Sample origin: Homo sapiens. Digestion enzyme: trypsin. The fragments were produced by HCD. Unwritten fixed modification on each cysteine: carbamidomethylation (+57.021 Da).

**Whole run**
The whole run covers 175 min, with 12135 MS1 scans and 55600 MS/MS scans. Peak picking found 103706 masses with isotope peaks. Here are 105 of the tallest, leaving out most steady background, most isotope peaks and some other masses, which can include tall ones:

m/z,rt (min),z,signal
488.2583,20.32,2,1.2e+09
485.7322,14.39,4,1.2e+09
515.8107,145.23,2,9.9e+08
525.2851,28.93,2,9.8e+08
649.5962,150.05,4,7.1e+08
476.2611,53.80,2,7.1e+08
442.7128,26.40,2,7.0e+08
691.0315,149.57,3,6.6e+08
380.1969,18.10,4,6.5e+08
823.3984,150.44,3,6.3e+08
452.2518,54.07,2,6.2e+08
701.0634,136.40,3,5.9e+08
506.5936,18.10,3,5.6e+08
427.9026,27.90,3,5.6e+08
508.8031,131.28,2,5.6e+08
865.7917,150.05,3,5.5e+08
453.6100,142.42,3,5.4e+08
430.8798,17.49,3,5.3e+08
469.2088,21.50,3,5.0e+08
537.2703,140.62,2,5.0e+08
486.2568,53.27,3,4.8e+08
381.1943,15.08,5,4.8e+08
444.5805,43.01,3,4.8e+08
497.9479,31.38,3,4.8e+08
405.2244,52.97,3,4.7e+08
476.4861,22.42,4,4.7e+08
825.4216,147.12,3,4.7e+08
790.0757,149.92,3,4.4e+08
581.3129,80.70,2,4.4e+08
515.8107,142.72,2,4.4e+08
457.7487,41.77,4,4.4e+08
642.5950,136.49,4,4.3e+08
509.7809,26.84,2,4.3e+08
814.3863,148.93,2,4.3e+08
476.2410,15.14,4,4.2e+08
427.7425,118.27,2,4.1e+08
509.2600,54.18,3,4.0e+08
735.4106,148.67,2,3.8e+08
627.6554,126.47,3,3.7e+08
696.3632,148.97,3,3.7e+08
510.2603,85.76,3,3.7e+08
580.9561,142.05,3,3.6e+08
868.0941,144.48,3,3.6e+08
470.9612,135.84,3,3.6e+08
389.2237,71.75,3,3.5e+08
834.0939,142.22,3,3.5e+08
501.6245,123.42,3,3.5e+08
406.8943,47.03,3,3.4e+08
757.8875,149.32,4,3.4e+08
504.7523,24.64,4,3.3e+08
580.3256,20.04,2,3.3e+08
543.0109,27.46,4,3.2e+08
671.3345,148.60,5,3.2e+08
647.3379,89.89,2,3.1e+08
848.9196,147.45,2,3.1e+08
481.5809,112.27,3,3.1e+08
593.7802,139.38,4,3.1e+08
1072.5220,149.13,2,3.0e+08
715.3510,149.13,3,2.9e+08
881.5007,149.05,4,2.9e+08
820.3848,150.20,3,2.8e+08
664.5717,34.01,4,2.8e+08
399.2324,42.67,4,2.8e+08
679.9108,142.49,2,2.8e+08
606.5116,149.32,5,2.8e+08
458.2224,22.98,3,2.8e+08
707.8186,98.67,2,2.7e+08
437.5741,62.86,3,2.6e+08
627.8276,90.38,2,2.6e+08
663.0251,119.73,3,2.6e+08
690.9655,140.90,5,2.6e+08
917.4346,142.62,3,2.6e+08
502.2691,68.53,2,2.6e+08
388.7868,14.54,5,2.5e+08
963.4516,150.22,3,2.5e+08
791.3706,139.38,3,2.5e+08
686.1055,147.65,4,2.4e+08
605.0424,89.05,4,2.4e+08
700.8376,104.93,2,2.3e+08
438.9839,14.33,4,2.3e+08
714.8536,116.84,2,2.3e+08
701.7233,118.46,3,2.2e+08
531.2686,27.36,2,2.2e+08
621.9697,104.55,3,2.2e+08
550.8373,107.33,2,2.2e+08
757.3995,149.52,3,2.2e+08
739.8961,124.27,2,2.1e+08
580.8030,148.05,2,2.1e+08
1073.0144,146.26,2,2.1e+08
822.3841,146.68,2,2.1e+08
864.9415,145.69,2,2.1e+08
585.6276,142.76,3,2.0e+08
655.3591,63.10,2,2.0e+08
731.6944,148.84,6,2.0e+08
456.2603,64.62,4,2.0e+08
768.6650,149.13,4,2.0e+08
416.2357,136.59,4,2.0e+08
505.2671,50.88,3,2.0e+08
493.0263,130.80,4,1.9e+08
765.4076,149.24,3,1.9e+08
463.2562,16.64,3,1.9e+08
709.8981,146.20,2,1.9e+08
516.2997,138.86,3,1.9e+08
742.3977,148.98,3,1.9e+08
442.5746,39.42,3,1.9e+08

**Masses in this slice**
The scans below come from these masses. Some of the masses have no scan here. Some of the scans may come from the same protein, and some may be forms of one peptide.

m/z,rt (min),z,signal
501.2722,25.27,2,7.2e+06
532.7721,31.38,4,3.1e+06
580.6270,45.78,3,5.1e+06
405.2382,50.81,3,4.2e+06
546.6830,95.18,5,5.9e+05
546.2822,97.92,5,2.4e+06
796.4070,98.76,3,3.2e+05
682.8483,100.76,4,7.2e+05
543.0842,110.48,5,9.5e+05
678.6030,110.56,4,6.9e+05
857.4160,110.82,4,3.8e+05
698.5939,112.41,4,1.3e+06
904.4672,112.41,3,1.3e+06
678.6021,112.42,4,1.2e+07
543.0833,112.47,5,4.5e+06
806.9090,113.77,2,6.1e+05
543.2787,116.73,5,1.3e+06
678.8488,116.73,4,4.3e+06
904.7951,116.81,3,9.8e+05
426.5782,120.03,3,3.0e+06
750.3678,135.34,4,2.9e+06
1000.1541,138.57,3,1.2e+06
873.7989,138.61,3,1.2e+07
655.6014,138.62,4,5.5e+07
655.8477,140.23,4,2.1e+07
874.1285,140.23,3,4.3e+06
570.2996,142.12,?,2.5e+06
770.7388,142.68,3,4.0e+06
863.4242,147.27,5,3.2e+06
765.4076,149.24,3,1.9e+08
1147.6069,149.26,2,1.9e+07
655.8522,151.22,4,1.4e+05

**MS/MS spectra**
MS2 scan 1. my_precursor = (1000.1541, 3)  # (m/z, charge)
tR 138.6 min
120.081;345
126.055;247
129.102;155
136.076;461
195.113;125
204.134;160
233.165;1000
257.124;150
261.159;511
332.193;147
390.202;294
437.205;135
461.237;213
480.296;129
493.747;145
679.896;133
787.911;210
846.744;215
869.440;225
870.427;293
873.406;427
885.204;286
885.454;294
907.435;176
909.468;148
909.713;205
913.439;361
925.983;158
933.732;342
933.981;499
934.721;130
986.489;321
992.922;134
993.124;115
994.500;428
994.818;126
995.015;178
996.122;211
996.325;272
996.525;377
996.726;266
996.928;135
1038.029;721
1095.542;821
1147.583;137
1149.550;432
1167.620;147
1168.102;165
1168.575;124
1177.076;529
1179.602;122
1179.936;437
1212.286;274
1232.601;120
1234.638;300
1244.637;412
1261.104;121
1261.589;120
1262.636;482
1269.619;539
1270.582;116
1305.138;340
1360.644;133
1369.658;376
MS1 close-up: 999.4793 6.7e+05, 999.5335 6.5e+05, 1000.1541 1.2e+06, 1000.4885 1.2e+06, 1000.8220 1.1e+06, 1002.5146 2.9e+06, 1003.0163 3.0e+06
Best match: FIEAGQYN(deam)SHLYGTSVQSVREVAEQGK
ID confidence: very high
From: Disks large homolog 4 (DLG4, P78352)
Peak labels: 233.165 a2, 1095.542 y20++, 1038.029 y19++, 1269.619 b23++, 1177.076 y21++, 261.159 b2, 136.076 immonium Y, 1369.658 y25++, 913.439 y25+++, 120.081 immonium F, 1305.138 y24++, 390.202 b3, 870.427 y24+++, 869.440 y16++, 461.237 b4, 787.911 y15++, 204.134 y2, 925.983 y17++, 129.102 y1-H2O, 257.124 int. AGQ, 332.193 y3, 1360.644 y25-H2O++, 1261.104 b23-NH3++, 1261.589 b11, 1232.601 y22-NH3++

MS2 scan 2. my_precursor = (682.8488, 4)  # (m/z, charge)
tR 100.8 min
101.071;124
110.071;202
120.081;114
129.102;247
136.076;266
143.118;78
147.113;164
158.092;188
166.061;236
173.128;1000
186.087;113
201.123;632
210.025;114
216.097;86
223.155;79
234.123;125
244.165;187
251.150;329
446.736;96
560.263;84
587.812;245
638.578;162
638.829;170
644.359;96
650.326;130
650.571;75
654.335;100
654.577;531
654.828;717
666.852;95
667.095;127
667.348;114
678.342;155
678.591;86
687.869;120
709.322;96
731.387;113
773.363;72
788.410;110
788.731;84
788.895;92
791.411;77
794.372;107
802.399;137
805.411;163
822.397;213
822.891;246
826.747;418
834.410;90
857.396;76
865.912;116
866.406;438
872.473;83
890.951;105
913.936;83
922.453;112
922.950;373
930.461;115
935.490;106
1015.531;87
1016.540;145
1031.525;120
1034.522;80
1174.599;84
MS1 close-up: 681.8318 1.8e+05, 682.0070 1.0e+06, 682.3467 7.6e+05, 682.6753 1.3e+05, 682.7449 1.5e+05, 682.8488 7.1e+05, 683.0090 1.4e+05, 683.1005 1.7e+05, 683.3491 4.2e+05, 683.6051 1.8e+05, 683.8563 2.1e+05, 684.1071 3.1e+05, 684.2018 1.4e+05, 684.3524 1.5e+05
Best match: IHDLREQLM(ox)N(deam)SSLGSGTASLRSNPK
ID confidence: low
Other contenders: IHDLREQLM(ox)NSSLGSGTASLRSNPK as its M+1 isotope - very low
Either deamidation, or the instrument picked a heavier isotope.
From: Disks large homolog 4 (DLG4, P78352)
Peak labels, assuming the first: 654.828 y24++++ iso1, 654.577 y24++++, 826.747 y23+++, 251.150 b2, 129.102 y1-H2O, 587.812 y12++, 110.071 immonium H, 244.165 y2, 147.113 y1, 678.342 parent-H2O++++, 101.071 immonium Q, 687.869 y14++, 731.387 y15++, 788.410 y22+++, 644.359 y13++, 446.736 b7++, 666.852 parent-CH4SO++++, 788.895 y16++, 678.591 parent-NH3++++, 223.155 a2

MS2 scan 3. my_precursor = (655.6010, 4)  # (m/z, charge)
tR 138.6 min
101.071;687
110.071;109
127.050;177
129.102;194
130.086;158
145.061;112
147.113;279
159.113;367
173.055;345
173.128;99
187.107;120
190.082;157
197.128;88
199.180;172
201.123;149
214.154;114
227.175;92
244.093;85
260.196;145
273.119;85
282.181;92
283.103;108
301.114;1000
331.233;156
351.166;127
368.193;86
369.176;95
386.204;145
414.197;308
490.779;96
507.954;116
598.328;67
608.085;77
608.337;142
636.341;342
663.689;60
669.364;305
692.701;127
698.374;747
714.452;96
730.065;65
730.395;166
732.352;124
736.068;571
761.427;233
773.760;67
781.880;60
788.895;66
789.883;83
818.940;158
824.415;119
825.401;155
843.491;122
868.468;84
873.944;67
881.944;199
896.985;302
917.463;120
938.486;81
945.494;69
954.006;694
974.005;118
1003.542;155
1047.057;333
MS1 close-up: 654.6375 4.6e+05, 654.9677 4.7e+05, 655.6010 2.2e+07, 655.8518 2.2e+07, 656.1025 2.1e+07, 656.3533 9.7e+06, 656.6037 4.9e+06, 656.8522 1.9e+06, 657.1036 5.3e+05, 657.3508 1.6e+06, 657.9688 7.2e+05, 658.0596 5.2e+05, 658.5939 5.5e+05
Best match: GDQILSVNGVDLRNASHEQAAIALK
ID confidence: very high
From: Disks large homolog 4 (DLG4, P78352)
Peak labels: 301.114 b3, 698.374 y20+++, 954.006 y18++, 101.071 immonium Q, 736.068 y21+++, 159.113 int. SV-CO, 173.055 b2, 636.341 y18+++, 1047.057 y20++, 414.197 b4, 669.364 y19+++, 896.985 y17++, 147.113 y1, 761.427 y14++, 129.102 y1-H2O, 199.180 int. IL-CO, 818.940 y15++, 130.086 y1-NH3, 331.233 y3, 1003.542 y19++, 201.123 int. LS, 386.204 a4, 260.196 y2, 843.491 y8, 187.107 int. SV, 507.954 y14+++, 145.061 a2, 110.071 immonium H, 283.103 b3-H2O, 173.128 int. LS-CO, 714.452 y7, 490.779 y9++, 227.175 int. IL, 273.119 a3, 244.093 int. DQ, 868.468 y16++, 945.494 y18-NH3++, 773.760 y22+++, 598.328 y17+++

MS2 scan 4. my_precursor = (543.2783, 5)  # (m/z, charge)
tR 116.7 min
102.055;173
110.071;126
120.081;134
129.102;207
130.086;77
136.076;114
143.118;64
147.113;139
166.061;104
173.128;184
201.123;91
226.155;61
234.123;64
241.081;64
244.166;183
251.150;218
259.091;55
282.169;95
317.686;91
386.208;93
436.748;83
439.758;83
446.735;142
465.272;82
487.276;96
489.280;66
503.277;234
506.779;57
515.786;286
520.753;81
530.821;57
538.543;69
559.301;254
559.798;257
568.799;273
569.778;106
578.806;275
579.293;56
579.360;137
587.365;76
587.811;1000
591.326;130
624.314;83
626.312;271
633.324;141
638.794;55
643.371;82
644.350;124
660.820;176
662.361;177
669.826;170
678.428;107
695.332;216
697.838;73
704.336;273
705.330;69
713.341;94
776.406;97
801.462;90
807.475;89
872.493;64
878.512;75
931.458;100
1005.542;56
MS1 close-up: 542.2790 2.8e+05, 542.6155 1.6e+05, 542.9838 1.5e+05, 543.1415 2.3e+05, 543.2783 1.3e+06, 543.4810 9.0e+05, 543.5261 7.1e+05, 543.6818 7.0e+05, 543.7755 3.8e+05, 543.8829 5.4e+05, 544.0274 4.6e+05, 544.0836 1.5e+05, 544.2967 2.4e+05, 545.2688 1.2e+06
Best match: IHDLREQLMN(deam)SSLGSGTASLRSNPK
ID confidence: very high
From: Disks large homolog 4 (DLG4, P78352)
Peak labels: 587.811 y12++, 515.786 y10++, 578.806 y12-H2O++, 704.336 b12-H2O++, 568.799 b9++, 626.312 b10++, 559.798 y11++ iso1, 559.301 y11++, 503.277 b8++, 251.150 b2, 129.102 y1-H2O, 173.128 int. SL-CO, 244.166 y2, 660.820 b11-H2O++, 102.055 immonium E, 669.826 b11++, 446.735 b7++, 147.113 y1, 110.071 immonium H, 644.350 y13++, 487.276 y9++, 713.341 b12++, 201.123 int. SL, 801.462 y7, 436.748 y8++, 130.086 y1-NH3, 872.493 y8, 226.155 y2-H2O, 506.779 y10-H2O++, 1005.542 b8, 579.293 y12-NH3++

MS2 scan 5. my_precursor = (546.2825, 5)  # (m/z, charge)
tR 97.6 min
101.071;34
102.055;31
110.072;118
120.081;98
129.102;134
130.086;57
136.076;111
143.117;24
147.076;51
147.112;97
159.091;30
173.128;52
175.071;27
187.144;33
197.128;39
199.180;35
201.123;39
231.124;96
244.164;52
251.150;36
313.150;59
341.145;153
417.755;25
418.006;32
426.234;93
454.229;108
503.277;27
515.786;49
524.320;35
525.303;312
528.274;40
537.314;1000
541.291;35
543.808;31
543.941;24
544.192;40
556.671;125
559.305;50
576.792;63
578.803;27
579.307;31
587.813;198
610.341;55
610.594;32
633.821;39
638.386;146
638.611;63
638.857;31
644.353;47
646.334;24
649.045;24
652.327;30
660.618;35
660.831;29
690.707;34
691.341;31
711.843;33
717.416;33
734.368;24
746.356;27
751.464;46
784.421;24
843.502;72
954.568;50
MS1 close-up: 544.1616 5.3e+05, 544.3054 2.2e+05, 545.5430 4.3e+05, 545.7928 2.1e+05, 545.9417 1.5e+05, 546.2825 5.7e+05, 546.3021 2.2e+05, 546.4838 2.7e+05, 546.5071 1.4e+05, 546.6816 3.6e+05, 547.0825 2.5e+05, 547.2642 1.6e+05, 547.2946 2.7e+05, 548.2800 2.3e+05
Compared with scan 4, this peptide measures about 15.02 Da heavier. Recurring here: that scan's b2, b8++, y1, y2, y10++, y11++, y12++ and y13++. Shifted by that mass, divided by the ion's charge: scan 4's b10++ to 633.821.
Best match: IHDLREQLM(ox)NSSLGSGTASLRSNPK
ID confidence: high
From: Disks large homolog 4 (DLG4, P78352)
Peak labels: 587.813 y12++, 129.102 y1-H2O, 110.072 immonium H, 147.112 y1, 576.792 b9++, 130.086 y1-NH3, 244.164 y2, 559.305 y11++, 515.786 y10++, 644.353 y13++, 633.821 b10++, 251.150 b2, 101.071 immonium Q, 711.843 b12-H2O++, 102.055 immonium E, 579.307 y12-H2O++ iso1, 503.277 b8++, 578.803 y12-H2O++, 784.421 y7-NH3

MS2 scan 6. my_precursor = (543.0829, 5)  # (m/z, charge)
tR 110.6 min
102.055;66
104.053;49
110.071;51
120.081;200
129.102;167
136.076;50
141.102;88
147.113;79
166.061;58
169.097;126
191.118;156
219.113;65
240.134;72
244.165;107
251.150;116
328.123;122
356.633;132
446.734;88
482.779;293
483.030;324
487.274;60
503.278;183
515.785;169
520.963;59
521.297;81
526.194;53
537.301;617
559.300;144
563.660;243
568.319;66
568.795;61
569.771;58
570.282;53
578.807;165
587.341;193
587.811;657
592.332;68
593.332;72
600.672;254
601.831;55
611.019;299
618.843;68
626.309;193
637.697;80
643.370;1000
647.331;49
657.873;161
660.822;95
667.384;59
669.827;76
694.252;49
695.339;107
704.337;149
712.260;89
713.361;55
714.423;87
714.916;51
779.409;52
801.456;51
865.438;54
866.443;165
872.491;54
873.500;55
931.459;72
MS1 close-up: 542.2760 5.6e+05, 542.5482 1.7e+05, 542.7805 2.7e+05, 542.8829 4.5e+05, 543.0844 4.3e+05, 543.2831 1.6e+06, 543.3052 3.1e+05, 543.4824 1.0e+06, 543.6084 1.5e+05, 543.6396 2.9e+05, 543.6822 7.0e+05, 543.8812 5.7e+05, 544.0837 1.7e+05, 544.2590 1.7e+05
Against scan 4, this peptide measures about 0.98 Da lighter. Recurring here: scan 4's y1, y2, y7, y8, y9++, y10++, y11++ and y12++.
Best match: IHDLREQLMNSSLGSGTASLRSNPK
ID confidence: very high
From: Disks large homolog 4 (DLG4, P78352)
Peak labels: 587.811 y12++, 503.278 b8++, 515.785 y10++, 129.102 y1-H2O, 578.807 y12-H2O++, 704.337 b12-NH3++, 559.300 y11++, 251.150 b2, 244.165 y2, 660.822 b11-NH3++, 446.734 b7++, 714.423 y6, 147.113 y1, 240.134 b4++, 102.055 immonium E, 568.795 b9++, 487.274 y9++, 873.500 y8 iso1, 872.491 y8, 801.456 y7, 110.071 immonium H, 104.053 immonium M

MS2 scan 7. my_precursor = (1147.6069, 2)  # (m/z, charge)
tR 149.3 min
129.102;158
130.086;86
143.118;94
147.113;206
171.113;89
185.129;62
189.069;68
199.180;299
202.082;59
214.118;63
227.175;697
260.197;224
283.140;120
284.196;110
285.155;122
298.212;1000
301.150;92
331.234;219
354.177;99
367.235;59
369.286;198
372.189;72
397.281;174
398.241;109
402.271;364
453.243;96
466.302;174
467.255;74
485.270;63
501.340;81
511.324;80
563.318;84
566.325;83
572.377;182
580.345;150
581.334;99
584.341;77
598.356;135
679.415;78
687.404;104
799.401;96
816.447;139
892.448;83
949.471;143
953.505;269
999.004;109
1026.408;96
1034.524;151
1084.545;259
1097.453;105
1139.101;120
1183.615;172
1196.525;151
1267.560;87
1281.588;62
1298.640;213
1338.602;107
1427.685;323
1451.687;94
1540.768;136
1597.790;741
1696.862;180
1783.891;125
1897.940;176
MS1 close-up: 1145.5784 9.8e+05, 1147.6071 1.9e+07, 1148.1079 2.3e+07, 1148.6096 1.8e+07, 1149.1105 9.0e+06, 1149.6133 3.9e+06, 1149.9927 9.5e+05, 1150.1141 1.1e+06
Best match: ILAVNSVGLEDVMHEDAVAALK
ID confidence: very high
From: Disks large homolog 4 (DLG4, P78352)
Peak labels: 298.212 b3, 1597.790 y15, 227.175 b2, 402.271 y4, 1427.685 y13, 199.180 a2, 953.505 y9, 1084.545 y10, 260.197 y2, 331.234 y3, 1298.640 y12, 147.113 y1, 369.286 a4, 572.377 y6, 1696.862 y16, 1897.940 y18, 397.281 b4, 1183.615 y11, 129.102 y1-H2O, 1034.524 y20++, 580.345 b6-H2O, 949.471 y18++, 816.447 y8, 1540.768 y14, 598.356 b6, 1783.891 y17, 285.155 int. AVN, 283.140 int. VNS-H2O, 1139.101 parent-NH3++, 284.196 int. LAV, 398.241 int. LAVN, 999.004 y19++, 687.404 y7, 581.334 b6-NH3, 799.401 y15++, 143.118 int. AV-CO, 301.150 int. VNS, 171.113 int. AV, 130.086 y1-NH3, 892.448 y17++, 501.340 y5, 511.324 b5, 679.415 b7-H2O, 372.189 int. AVNS, 214.118 int. VN, 185.129 int. LA, 202.082 int. NS

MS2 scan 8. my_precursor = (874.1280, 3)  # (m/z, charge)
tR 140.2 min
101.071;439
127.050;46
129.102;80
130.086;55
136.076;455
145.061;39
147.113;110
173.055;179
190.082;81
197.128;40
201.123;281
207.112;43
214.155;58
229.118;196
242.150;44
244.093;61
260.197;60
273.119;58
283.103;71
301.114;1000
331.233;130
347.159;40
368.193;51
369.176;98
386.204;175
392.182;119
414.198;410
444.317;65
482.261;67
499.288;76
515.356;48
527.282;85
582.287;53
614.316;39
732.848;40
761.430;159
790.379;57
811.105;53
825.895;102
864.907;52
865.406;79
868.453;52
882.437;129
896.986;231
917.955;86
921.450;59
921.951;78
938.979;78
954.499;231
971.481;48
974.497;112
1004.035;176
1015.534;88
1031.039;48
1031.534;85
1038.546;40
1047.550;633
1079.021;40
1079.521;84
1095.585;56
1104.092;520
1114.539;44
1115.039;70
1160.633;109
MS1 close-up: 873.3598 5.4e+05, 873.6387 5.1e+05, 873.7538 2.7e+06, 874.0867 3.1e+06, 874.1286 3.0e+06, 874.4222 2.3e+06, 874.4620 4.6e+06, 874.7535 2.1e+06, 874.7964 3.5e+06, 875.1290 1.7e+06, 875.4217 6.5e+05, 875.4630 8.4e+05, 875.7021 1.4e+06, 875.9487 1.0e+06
Compared with scan 3, the neutral mass is about 0.99 Da heavier. The peaks in common include that scan's b2, b3, b4, y1, y2, y3, y14++ and y17++. Shifted by that mass, divided by the ion's charge: scan 3's y18++ to 954.499, y19++ to 1004.035, y20++ to 1047.550.
Best match: GDQILSVN(deam)GVDLRNASHEQAAIALK
ID confidence: very high
From: Disks large homolog 4 (DLG4, P78352)
Peak labels: 301.114 b3, 1047.550 y20++, 1104.092 y21++, 101.071 immonium Q, 414.198 b4, 201.123 int. LS, 896.986 y17++, 954.499 y18++, 229.118 int. DL, 173.055 b2, 1004.035 y19++, 386.204 a4, 761.430 y14++, 331.233 y3, 147.113 y1, 1160.633 y22++, 527.282 b5, 129.102 y1-H2O, 499.288 a5, 283.103 b3-H2O, 444.317 y4, 244.093 int. DQ, 260.197 y2, 273.119 a3, 214.155 int. QI-CO, 1095.585 y21-NH3++, 130.086 y1-NH3, 868.453 parent-NH3+++, 515.356 y5, 242.150 int. QI, 1038.546 y20-H2O++, 145.061 a2, 614.316 b6

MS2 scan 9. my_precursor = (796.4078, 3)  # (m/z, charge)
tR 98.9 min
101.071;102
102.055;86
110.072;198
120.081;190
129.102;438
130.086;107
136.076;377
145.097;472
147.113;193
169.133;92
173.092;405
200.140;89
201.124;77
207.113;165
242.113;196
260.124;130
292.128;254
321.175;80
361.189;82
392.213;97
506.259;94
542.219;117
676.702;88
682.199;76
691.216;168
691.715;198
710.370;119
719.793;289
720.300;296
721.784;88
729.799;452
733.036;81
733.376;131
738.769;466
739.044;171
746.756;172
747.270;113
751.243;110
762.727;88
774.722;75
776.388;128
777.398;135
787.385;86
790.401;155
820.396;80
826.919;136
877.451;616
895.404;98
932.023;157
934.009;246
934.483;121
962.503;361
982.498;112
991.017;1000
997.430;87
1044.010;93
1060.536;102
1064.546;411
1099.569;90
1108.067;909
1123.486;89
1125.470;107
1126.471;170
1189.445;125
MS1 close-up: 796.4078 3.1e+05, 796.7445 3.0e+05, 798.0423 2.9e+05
Best match: TASFGGITVLTRGDSTSSTRSTGK
ID confidence: high
From: cAMP-regulated phosphoprotein 21 (ARPP21, Q9UBL0)
Peak labels: 991.017 y20++, 1108.067 y22++, 877.451 y17++, 145.097 a2, 129.102 y1-H2O, 1064.546 y21++, 173.092 b2, 962.503 y19++, 292.128 int. SFG, 242.113 b3-H2O, 147.113 y1, 120.081 immonium F, 739.044 y22+++, 790.401 parent-H2O+++, 826.919 y16++, 777.398 y15++, 260.124 b3, 982.498 y20-NH3++, 130.086 y1-NH3, 392.213 y4, 506.259 y10++, 762.727 y23+++, 201.124 int. TV

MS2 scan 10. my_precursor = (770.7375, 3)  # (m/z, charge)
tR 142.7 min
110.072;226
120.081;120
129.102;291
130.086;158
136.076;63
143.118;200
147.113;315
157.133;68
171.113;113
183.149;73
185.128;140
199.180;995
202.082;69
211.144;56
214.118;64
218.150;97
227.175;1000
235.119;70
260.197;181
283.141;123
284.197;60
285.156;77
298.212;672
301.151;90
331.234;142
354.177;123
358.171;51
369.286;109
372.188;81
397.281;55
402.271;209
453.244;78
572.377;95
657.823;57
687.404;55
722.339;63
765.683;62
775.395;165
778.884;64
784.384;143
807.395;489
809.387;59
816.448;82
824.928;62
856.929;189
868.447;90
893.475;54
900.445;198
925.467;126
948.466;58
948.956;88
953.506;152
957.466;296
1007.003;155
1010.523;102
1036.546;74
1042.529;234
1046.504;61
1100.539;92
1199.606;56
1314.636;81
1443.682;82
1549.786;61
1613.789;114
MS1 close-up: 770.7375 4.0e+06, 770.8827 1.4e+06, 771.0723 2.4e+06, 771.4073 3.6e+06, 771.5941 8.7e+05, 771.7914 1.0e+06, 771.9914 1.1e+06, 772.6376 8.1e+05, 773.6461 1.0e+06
Compared with scan 7, this peptide measures about 15.99 Da heavier. Recurring here: scan 7's y1, y2, y3, y4, y6, y7, y8 and y9. Shifted by that mass: scan 7's y10 to 1100.539, y11 to 1199.606, y12 to 1314.636, y13 to 1443.682, y15 to 1613.789.
Best match: ILAVNSVGLEDVM(ox)HEDAVAALK
ID confidence: very high
From: Disks large homolog 4 (DLG4, P78352)
Peak labels: 227.175 b2, 199.180 a2, 298.212 b3, 807.395 y15++, 147.113 y1, 957.466 y18++, 129.102 y1-H2O, 1042.529 y20++, 110.072 immonium H, 402.271 y4, 143.118 int. AV-CO, 900.445 y17++, 856.929 y16++, 260.197 y2, 775.395 y15-CH4SO++, 130.086 y1-NH3, 1007.003 y19++, 953.506 y9, 331.234 y3, 185.128 int. LA, 925.467 y18-CH4SO++, 283.141 int. VNS-H2O, 1613.789 y15, 171.113 int. AV, 369.286 a4, 1010.523 y20-CH4SO++, 572.377 y6, 1100.539 y10, 301.151 int. VNS, 868.447 y17-CH4SO++, 948.956 y18-NH3++, 1443.682 y13, 816.448 y8, 372.188 int. AVNS, 1314.636 y12, 285.156 int. AVN, 1036.546 y10-CH4SO, 202.082 int. NS, 157.133 int. LA-CO, 214.118 int. VN, 778.884 y14++, 722.339 y13++, 824.928 y16-CH4SO++, 1549.786 y15-CH4SO, 284.197 int. LAV, 948.466 y18-H2O++, 657.823 y12++, 1199.606 y11, 687.404 y7, 397.281 b4, 358.171 int. NSVG

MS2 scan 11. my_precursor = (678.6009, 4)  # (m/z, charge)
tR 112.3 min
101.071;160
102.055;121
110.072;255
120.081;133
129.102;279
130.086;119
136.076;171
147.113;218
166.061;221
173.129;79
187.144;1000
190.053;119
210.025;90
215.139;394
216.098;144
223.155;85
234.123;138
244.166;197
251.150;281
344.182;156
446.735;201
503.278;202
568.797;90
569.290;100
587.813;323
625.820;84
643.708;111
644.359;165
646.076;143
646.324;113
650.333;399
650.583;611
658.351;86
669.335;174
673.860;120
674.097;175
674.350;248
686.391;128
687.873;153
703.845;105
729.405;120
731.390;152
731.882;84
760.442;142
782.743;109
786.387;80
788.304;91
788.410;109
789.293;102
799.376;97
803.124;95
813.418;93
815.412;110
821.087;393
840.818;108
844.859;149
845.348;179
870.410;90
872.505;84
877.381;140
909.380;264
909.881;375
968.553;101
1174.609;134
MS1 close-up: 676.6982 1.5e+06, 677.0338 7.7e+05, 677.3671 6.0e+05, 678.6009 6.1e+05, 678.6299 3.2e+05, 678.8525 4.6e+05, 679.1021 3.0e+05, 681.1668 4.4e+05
The same neutral mass as scan 6, in a different charge state, but 2 min later. Recurring here: that scan's b2, b7++, b8++, b9++, y1, y2 and y12++.
Best match: IHDLREQLMNSSLGSGTASLRSNPK
ID confidence: very high
From: Disks large homolog 4 (DLG4, P78352)
Peak labels: 650.583 y24++++ iso1, 650.333 y24++++, 821.087 y23+++, 587.813 y12++, 251.150 b2, 129.102 y1-H2O, 110.072 immonium H, 674.350 parent-NH3++++, 147.113 y1, 503.278 b8++, 446.735 b7++, 244.166 y2, 674.097 parent-H2O++++, 669.335 b11++, 644.359 y13++, 101.071 immonium Q, 687.873 y14++, 731.390 y15++, 1174.609 y12, 102.055 immonium E, 130.086 y1-NH3, 788.410 y16++, 782.743 y22+++, 703.845 b12-H2O++, 568.797 b9++, 223.155 a2, 625.820 b10++

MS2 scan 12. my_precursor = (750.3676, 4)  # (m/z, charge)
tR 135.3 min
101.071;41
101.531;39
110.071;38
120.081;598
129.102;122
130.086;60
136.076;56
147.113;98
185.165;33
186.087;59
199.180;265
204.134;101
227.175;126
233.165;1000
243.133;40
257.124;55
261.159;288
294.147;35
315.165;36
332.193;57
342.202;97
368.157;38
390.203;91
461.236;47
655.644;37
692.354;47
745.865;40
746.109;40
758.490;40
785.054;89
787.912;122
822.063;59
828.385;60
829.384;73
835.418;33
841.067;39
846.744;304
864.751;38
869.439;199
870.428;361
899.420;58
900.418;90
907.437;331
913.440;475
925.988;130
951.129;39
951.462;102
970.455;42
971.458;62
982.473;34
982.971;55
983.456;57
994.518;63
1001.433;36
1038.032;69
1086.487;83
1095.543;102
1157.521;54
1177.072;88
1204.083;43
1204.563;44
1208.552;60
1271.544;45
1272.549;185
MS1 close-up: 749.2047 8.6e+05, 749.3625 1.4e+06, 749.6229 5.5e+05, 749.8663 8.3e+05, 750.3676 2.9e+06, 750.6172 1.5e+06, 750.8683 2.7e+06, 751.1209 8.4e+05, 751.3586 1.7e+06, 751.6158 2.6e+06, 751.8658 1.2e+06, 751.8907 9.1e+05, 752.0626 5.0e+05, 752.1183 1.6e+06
The same neutral mass as scan 1, in a different charge state, but 3 min earlier. Shared peaks include scan 1's y15++, y16++, y17++, y19++, y20++, y21++, y24+++ and y25+++.
Best match: FIEAGQYN(deam)SHLYGTSVQSVREVAEQGK
ID confidence: very high
From: Disks large homolog 4 (DLG4, P78352)
Peak labels: 233.165 a2, 120.081 immonium F, 913.440 y25+++, 870.428 y24+++, 846.744 b23+++, 261.159 b2, 869.439 y16++, 925.988 y17++, 787.912 y15++, 129.102 y1-H2O, 951.462 b26+++, 1095.543 y20++, 204.134 y2, 147.113 y1, 390.203 b3, 785.054 y21+++, 1177.072 y21++, 1038.032 y19++, 994.518 y18++, 130.086 y1-NH3, 186.087 int. GQ, 983.456 b18-H2O++, 332.193 y3, 136.076 immonium Y, 257.124 int. AGQ, 692.354 y19+++, 461.236 b4, 101.071 immonium Q, 243.133 int. IE, 746.109 parent-NH3++++, 745.865 parent-H2O++++, 951.129 y26+++, 110.071 immonium H, 315.165 y3-NH3

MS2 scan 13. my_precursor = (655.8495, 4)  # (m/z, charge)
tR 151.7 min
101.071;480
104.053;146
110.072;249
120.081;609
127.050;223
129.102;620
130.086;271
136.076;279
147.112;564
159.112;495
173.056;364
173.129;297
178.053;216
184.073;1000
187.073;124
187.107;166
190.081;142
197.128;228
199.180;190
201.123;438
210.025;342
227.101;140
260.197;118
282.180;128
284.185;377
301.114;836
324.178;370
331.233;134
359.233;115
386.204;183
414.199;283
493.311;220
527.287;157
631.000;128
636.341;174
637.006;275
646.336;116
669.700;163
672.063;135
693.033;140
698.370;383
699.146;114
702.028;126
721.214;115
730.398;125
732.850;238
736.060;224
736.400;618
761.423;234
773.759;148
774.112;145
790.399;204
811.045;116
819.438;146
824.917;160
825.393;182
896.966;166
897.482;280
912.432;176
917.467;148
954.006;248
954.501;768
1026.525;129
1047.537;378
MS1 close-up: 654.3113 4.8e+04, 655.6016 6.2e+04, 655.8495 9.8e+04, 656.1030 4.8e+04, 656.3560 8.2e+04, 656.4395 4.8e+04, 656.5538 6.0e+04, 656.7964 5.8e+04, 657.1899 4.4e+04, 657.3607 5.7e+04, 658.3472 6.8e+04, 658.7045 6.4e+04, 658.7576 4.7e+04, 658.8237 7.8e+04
The same neutral mass as scan 8, in a different charge state, but 11 min later. A modification may sit on another residue here, which would move the fragments between the two sites. Recurring here: scan 8's b3, b4, b5, y1, y2, y3, y18++ and y20++.
Best match: GDQILSVNGVDLRN(deam)ASHEQAAIALK
ID confidence: low
Other contenders: GDQILSVN(deam)GVDLRNASHEQAAIALK - very low; GDQILSVNGVDLRNASHEQ(deam)AAIALK - very low
The peaks do not settle the modification site.
From: Disks large homolog 4 (DLG4, P78352), if the peptide is right
Peak labels, assuming the first: 301.114 b3, 954.501 y18++, 129.102 y1-H2O, 736.400 y21+++, 147.112 y1, 101.071 immonium Q, 1047.537 y20++, 173.056 b2, 414.199 b4, 897.482 y17++, 130.086 y1-NH3, 110.072 immonium H, 386.204 a4, 669.700 y19+++, 527.287 b5, 819.438 y15++, 331.233 y3, 260.197 y2

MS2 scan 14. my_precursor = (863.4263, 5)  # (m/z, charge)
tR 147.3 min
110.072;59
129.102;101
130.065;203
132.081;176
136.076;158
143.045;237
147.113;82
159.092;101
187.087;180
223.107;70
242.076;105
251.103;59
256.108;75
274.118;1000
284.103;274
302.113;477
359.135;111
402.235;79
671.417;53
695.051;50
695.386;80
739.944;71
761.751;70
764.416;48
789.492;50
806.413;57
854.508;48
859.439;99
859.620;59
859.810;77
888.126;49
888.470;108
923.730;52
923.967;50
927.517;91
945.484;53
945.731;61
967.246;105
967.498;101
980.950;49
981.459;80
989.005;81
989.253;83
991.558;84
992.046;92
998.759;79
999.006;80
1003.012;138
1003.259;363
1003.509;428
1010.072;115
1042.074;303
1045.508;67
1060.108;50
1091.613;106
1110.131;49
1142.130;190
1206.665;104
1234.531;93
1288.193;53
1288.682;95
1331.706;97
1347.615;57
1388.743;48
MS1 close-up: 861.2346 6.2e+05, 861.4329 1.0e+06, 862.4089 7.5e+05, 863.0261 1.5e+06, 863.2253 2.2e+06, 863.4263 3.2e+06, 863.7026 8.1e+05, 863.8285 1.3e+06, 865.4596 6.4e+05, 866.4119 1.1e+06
Best match: DWGSSSGSQGREDSVLSYETVTQM(ox)EVHYARPIIILGPTK as its M+3 isotope
ID confidence: high
From: Disks large homolog 4 (DLG4, P78352)
Peak labels: 274.118 a2, 302.113 b2, 1042.074 y18++, 284.103 b2-H2O, 1142.130 y20++, 136.076 immonium Y, 1010.072 y18-CH4SO++, 359.135 b3, 1091.613 y19++, 1206.665 y21++, 129.102 y1-H2O, 159.092 immonium W, 1331.706 y23++, 927.517 y16++, 991.558 y17++, 147.113 y1, 695.386 y18+++ iso1, 402.235 y4, 739.944 y13++, 761.751 y20+++, 223.107 int. SY-CO, 251.103 int. SY, 110.072 immonium H, 1288.193 y22++, 671.417 y12++, 789.492 y14++, 695.051 y18+++, 1110.131 y20-CH4SO++, 888.126 y23+++

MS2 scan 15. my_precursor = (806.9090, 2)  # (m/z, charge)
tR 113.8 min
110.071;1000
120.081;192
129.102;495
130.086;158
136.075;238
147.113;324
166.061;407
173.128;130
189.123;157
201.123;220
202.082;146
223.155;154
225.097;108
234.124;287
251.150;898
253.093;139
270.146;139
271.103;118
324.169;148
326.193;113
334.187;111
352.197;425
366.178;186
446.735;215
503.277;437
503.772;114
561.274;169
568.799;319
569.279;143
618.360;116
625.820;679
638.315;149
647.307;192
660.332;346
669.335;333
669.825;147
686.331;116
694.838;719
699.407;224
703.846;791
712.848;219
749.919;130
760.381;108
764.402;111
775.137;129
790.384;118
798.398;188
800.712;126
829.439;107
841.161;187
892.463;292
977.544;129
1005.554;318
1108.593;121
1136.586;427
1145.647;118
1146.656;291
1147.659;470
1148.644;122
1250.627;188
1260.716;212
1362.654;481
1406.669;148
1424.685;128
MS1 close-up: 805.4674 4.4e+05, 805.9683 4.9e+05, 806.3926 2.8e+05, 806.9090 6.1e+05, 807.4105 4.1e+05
Against scan 11, the neutral mass is about 1098.57 Da lighter. The peaks in common include scan 11's b2, b7++, b8++, b9++, b10++ and b11++.
Best match: IHDLREQLMNSSLG
ID confidence: very high
From: Disks large homolog 4 (DLG4, P78352)
Peak labels: 110.071 immonium H, 251.150 b2, 703.846 b12-H2O++, 625.820 b10++, 1362.654 y12, 503.277 b8++, 1136.586 b9, 660.332 b11-H2O++, 669.335 b11++, 568.799 b9++, 1005.554 b8, 892.463 b7, 201.123 int. SL, 712.848 b12++, 446.735 b7++, 798.398 parent-NH3++, 1250.627 b10, 366.178 b3, 189.123 y2, 223.155 a2, 1406.669 b12-H2O, 202.082 int. NS, 253.093 int. HD, 173.128 int. SL-CO, 1424.685 b12, 1108.593 a9, 764.402 b6, 760.381 b13-H2O++, 225.097 int. HD-CO

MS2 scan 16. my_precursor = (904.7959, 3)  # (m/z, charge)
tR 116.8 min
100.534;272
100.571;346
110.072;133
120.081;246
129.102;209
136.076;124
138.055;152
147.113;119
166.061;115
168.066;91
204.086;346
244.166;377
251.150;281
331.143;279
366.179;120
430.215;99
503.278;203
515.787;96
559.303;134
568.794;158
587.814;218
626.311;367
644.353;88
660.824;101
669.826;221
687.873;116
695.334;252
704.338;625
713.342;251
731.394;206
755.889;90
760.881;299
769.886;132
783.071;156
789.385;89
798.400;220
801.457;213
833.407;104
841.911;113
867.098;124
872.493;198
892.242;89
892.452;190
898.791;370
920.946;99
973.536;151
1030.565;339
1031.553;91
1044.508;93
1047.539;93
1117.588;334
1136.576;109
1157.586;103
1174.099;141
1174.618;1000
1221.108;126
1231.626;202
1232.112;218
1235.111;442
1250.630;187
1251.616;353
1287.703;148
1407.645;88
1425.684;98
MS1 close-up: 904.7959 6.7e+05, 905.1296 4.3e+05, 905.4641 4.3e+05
The same neutral mass as scan 4, in a different charge state and at about the same time. Shared peaks include that scan's y1, y2, y7, y8, y10++, y11++, y12++ and y13++.
Best match: IHDLREQLMN(deam)SSLGSGTASLRSNPK
ID confidence: very high
From: Disks large homolog 4 (DLG4, P78352)
Peak labels: 1174.618 y12, 704.338 b12-H2O++, 1235.111 b23++, 244.166 y2, 898.791 parent-H2O+++, 626.311 b10++, 1251.616 b10, 1030.565 y10, 1117.588 y11, 760.881 b13-H2O++, 251.150 b2, 713.342 b12++, 669.826 b11++, 798.400 b14++, 587.814 y12++, 801.457 y7, 129.102 y1-H2O, 731.394 y15++, 503.278 b8++, 1231.626 y23++, 872.493 y8, 892.452 b7, 568.794 b9++, 783.071 y22+++, 973.536 y9, 1287.703 y13, 1174.099 y22++, 559.303 y11++, 110.072 immonium H, 769.886 b13++, 867.098 y24+++, 366.179 b3, 147.113 y1, 687.873 y14++, 841.911 b15++, 1136.576 b9, 833.407 b15-NH3++, 1157.586 y12-NH3, 660.824 b11-H2O++, 920.946 b17++, 1425.684 b12, 515.787 y10++, 789.385 b14-H2O++, 644.353 y13++

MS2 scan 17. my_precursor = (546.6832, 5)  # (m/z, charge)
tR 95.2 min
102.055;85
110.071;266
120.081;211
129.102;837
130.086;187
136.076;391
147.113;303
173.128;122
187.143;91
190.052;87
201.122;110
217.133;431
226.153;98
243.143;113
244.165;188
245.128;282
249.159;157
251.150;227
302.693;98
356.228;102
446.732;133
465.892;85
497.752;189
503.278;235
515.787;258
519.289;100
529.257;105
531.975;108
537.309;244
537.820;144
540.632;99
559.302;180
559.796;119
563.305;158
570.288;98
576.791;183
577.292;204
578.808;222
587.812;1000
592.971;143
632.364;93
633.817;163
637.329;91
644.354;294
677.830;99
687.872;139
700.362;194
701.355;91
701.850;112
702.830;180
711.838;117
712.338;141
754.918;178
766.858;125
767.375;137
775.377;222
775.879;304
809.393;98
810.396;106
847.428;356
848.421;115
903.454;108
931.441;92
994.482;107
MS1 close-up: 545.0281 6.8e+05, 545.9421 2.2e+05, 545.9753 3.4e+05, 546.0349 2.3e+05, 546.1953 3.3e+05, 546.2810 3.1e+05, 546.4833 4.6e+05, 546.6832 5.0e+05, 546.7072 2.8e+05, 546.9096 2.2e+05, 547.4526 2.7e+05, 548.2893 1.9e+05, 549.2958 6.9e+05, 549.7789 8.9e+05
Best match: IHDLREQLM(ox)NSSLGSGTASLRSNPK as its M+2 isotope
ID confidence: very high
From: Disks large homolog 4 (DLG4, P78352)
Peak labels: 587.812 y12++, 129.102 y1-H2O, 147.113 y1, 644.354 y13++, 110.071 immonium H, 515.787 y10++, 503.278 b8++, 251.150 b2, 578.808 y12-H2O++, 577.292 b9++ iso1, 244.165 y2, 130.086 y1-NH3, 576.791 b9++, 559.302 y11++, 633.817 b10++, 712.338 b12-NH3++, 687.872 y14++, 446.732 b7++, 711.838 b12-H2O++, 226.153 y2-H2O, 102.055 immonium E

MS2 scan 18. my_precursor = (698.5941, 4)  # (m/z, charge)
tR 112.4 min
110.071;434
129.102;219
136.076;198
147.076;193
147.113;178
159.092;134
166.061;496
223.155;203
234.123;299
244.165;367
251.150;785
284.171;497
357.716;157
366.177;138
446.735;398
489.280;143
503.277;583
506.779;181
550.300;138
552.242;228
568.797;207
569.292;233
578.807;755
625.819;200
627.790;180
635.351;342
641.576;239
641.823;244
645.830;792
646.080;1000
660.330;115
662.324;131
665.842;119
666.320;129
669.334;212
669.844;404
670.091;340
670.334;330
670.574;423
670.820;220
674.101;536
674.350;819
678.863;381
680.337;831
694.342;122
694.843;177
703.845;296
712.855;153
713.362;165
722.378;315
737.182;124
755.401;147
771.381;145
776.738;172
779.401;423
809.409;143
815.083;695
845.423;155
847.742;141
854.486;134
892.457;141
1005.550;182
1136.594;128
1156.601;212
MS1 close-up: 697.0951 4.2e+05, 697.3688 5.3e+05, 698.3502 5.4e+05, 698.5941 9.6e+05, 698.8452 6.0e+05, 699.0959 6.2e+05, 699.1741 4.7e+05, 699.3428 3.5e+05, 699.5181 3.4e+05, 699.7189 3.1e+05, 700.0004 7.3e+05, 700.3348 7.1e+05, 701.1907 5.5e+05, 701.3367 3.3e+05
Compared with scan 6, this peptide measures about 79.97 Da heavier. The peaks in common include that scan's b2, b7++, b8++, b9++, y1 and y2. Moved by the same mass, divided by the ion's charge: that scan's y12++ to 627.790.
Best match: IHDLREQLMNSSLGSGTAS(ph)LRSNPK
ID confidence: low
Other contenders: IHDLREQLMNSSLGSGTASLRS(ph)NPK - very low; IHDLREQLMNSSLGSGT(ph)ASLRSNPK - very low
The peaks do not settle the modification site.
From: Disks large homolog 4 (DLG4, P78352)
Peak labels, assuming the first: 674.350 parent-H3PO4++++ iso1, 251.150 b2, 578.807 y12-H3PO4++, 503.277 b8++, 674.101 parent-H3PO4++++, 110.071 immonium H, 779.401 y16-H3PO4++, 446.735 b7++, 678.863 y14-H3PO4++, 244.165 y2, 722.378 y15-H3PO4++, 703.845 b12-H2O++, 129.102 y1-H2O, 1156.601 y12-H3PO4, 669.334 b11++, 568.797 b9++, 223.155 a2, 625.819 b10++, 1005.550 b8, 506.779 y10-H3PO4++, 627.790 y12++, 147.113 y1, 713.362 b12++ iso1, 357.716 y6++, 712.855 b12++, 892.457 b7, 847.742 y23+++, 550.300 y11-H3PO4++, 366.177 b3, 854.486 y8-H3PO4, 1136.594 b9, 694.342 parent-NH3++++, 660.330 b11-H2O++

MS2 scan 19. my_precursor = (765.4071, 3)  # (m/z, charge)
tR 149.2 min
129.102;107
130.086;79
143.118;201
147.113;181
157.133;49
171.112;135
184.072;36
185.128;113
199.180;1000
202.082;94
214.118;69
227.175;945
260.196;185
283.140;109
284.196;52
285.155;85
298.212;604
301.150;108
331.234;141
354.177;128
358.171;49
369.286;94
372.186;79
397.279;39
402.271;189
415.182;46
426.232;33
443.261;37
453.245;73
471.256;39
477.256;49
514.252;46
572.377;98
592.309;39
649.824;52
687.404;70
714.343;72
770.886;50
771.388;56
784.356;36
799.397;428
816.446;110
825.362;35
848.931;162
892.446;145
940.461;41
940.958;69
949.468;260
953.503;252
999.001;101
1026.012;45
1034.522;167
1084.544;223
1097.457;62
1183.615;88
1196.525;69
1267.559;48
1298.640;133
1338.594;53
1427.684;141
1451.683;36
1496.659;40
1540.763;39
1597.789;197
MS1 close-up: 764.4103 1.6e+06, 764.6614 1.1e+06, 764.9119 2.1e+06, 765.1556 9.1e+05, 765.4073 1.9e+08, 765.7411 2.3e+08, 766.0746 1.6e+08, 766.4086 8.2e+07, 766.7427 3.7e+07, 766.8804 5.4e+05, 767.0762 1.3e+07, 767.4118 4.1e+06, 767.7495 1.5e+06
The same neutral mass as scan 7, at another charge and at about the same time. Recurring here: scan 7's y13, y14, y15, y15++, y17++, y18++, y19++ and y20++.
Best match: ILAVNSVGLEDVMHEDAVAALK
ID confidence: very high
From: Disks large homolog 4 (DLG4, P78352)
Peak labels: 199.180 a2, 227.175 b2, 298.212 b3, 799.397 y15++, 949.468 y18++, 953.503 y9, 1084.544 y10, 143.118 int. AV-CO, 1597.789 y15, 402.271 y4, 260.196 y2, 147.113 y1, 1034.522 y20++, 848.931 y16++, 892.446 y17++, 1427.684 y13, 331.234 y3, 171.112 int. AV, 1298.640 y12, 185.128 int. LA, 816.446 y8, 283.140 int. VNS-H2O, 301.150 int. VNS, 129.102 y1-H2O, 999.001 y19++, 572.377 y6, 369.286 a4, 202.082 int. NS, 1183.615 y11, 285.155 int. AVN, 130.086 y1-NH3, 372.186 int. AVNS, 714.343 y13++, 687.404 y7, 940.958 y18-NH3++, 214.118 int. VN, 771.388 y14++ iso1, 649.824 y12++, 284.196 int. LAV, 770.886 y14++, 477.256 y9++, 157.133 int. LA-CO, 358.171 int. NSVG, 415.182 int. GLED, 1026.012 y20-NH3++, 940.461 y18-H2O++, 1540.763 y14, 397.279 b4, 592.309 y11++, 184.072 int. NS-H2O

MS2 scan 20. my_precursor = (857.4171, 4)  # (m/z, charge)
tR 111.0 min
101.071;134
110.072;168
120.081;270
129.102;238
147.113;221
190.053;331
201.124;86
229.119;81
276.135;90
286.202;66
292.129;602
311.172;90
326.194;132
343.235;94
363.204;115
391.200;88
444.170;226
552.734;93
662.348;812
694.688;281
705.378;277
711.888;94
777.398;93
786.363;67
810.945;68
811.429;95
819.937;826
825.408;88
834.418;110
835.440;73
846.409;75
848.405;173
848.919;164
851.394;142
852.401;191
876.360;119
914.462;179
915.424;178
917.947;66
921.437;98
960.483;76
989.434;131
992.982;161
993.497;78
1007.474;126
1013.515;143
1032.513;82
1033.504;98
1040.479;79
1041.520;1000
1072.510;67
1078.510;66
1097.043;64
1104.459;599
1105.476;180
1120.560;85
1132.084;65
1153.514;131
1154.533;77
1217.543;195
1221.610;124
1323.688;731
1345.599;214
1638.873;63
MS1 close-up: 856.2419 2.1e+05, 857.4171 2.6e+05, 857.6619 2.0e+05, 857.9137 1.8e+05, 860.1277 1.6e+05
Best match: (ac)-M(ox)ESARENIDLQPGSSDPRSQPINLNHYATK
ID confidence: high
From: Ninjurin-2 (NINJ2, Q9NZG7)
Peak labels: 1041.520 y19++, 819.937 y14++, 1104.459 b9, 190.053 b1, 694.688 y19+++, 129.102 y1-H2O, 444.170 int. PGSSD, 147.113 y1, 1345.599 b11, 1217.543 b10, 110.072 immonium H, 101.071 immonium Q, 989.434 b8, 811.429 y14-NH3++, 552.734 b9++, 1032.513 y19-H2O++, 960.483 y8, 1097.043 y20-NH3++, 1638.873 y14

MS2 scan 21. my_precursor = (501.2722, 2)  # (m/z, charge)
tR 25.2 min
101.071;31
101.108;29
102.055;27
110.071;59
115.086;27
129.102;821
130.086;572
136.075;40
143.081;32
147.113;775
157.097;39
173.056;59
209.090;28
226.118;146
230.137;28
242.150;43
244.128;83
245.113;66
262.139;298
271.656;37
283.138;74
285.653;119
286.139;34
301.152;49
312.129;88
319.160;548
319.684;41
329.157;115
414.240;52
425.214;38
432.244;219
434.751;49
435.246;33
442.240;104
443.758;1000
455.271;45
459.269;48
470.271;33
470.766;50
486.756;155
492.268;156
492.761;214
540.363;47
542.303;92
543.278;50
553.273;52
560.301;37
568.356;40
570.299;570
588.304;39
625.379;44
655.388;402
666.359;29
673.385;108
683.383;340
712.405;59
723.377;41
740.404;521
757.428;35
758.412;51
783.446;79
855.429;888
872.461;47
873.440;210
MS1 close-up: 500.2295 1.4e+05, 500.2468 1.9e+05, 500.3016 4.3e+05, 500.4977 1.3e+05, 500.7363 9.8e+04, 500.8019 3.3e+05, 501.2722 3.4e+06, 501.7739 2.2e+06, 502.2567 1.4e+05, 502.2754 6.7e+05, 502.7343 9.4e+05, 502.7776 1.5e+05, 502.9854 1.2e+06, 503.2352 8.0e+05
Best match: DGRLQIGDK
ID confidence: very high
From: Disks large homolog 4 (DLG4, P78352)
Peak labels: 443.758 y8++, 855.429 b8, 129.102 y1-H2O, 147.113 y1, 130.086 y1-NH3, 570.299 b5, 319.160 y3, 740.404 b7, 655.388 a6, 683.383 b6, 262.139 y2, 432.244 y4, 492.761 parent-NH3++, 492.268 parent-H2O++, 285.653 b5++, 329.157 b3, 673.385 y6, 442.240 b4, 542.303 a5, 312.129 b3-NH3, 244.128 y2-H2O, 245.113 y2-NH3, 712.405 a7, 173.056 b2, 553.273 b5-NH3, 543.278 y5-NH3, 434.751 y8-H2O++, 301.152 y3-H2O, 455.271 int. GRLQ, 242.150 int. LQ, 723.377 b7-NH3, 425.214 b4-NH3, 560.301 y5, 286.139 int. IGD, 435.246 y8-NH3++, 101.071 immonium Q, 666.359 b6-NH3, 101.108 immonium K

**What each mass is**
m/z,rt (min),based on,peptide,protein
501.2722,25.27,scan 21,DGRLQIGDK,DLG4
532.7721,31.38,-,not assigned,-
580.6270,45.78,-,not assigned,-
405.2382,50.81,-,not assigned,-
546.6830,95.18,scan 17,IHDLREQLM(ox)NSSLGSGTASLRSNPK as its M+2 isotope,DLG4
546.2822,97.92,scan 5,IHDLREQLM(ox)NSSLGSGTASLRSNPK,DLG4
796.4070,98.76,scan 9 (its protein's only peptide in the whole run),TASFGGITVLTRGDSTSSTRSTGK,ARPP21 (rests on one peptide)
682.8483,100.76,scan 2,IHDLREQLM(ox)N(deam)SSLGSGTASLRSNPK (uncertain),DLG4
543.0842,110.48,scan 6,IHDLREQLMNSSLGSGTASLRSNPK,DLG4
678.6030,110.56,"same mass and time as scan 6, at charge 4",IHDLREQLMNSSLGSGTASLRSNPK,DLG4
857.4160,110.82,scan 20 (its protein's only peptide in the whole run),(ac)-M(ox)ESARENIDLQPGSSDPRSQPINLNHYATK,NINJ2 (rests on one peptide)
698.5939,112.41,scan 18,IHDLREQLMNSSLGSGTAS(ph)LRSNPK (site uncertain),DLG4
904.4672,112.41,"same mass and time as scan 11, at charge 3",IHDLREQLMNSSLGSGTASLRSNPK,DLG4
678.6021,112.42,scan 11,IHDLREQLMNSSLGSGTASLRSNPK,DLG4
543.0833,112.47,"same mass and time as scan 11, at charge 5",IHDLREQLMNSSLGSGTASLRSNPK,DLG4
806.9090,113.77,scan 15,IHDLREQLMNSSLG,DLG4
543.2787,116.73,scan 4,IHDLREQLMN(deam)SSLGSGTASLRSNPK,DLG4
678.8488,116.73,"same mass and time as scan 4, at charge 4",IHDLREQLMN(deam)SSLGSGTASLRSNPK,DLG4
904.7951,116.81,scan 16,IHDLREQLMN(deam)SSLGSGTASLRSNPK,DLG4
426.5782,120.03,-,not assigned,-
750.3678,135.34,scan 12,FIEAGQYN(deam)SHLYGTSVQSVREVAEQGK,DLG4
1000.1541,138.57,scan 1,FIEAGQYN(deam)SHLYGTSVQSVREVAEQGK,DLG4
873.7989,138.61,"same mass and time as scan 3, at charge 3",GDQILSVNGVDLRNASHEQAAIALK,DLG4
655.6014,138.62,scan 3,GDQILSVNGVDLRNASHEQAAIALK,DLG4
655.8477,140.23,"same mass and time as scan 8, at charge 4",GDQILSVN(deam)GVDLRNASHEQAAIALK,DLG4
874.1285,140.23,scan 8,GDQILSVN(deam)GVDLRNASHEQAAIALK,DLG4
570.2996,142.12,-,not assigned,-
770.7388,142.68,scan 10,ILAVNSVGLEDVM(ox)HEDAVAALK,DLG4
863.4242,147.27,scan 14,DWGSSSGSQGREDSVLSYETVTQM(ox)EVHYARPIIILGPTK as its M+3 isotope,DLG4
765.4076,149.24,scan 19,ILAVNSVGLEDVMHEDAVAALK,DLG4
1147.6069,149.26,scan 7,ILAVNSVGLEDVMHEDAVAALK,DLG4
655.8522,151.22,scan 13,GDQILSVNGVDLRN(deam)ASHEQAAIALK (uncertain),"DLG4, if the peptide is right"

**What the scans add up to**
- Scans 1, 2, 3, 4, 5, 6, 7, 8, 10, 11, 12, 14, 15, 16, 17, 18, 19 and 21: 7 peptides of Disks large homolog 4 (DLG4, P78352). These scans cover residues 203-233, 356-380, 404-428, 506-544 and 598-624 of its 724 residues. Scan 13 may belong here too.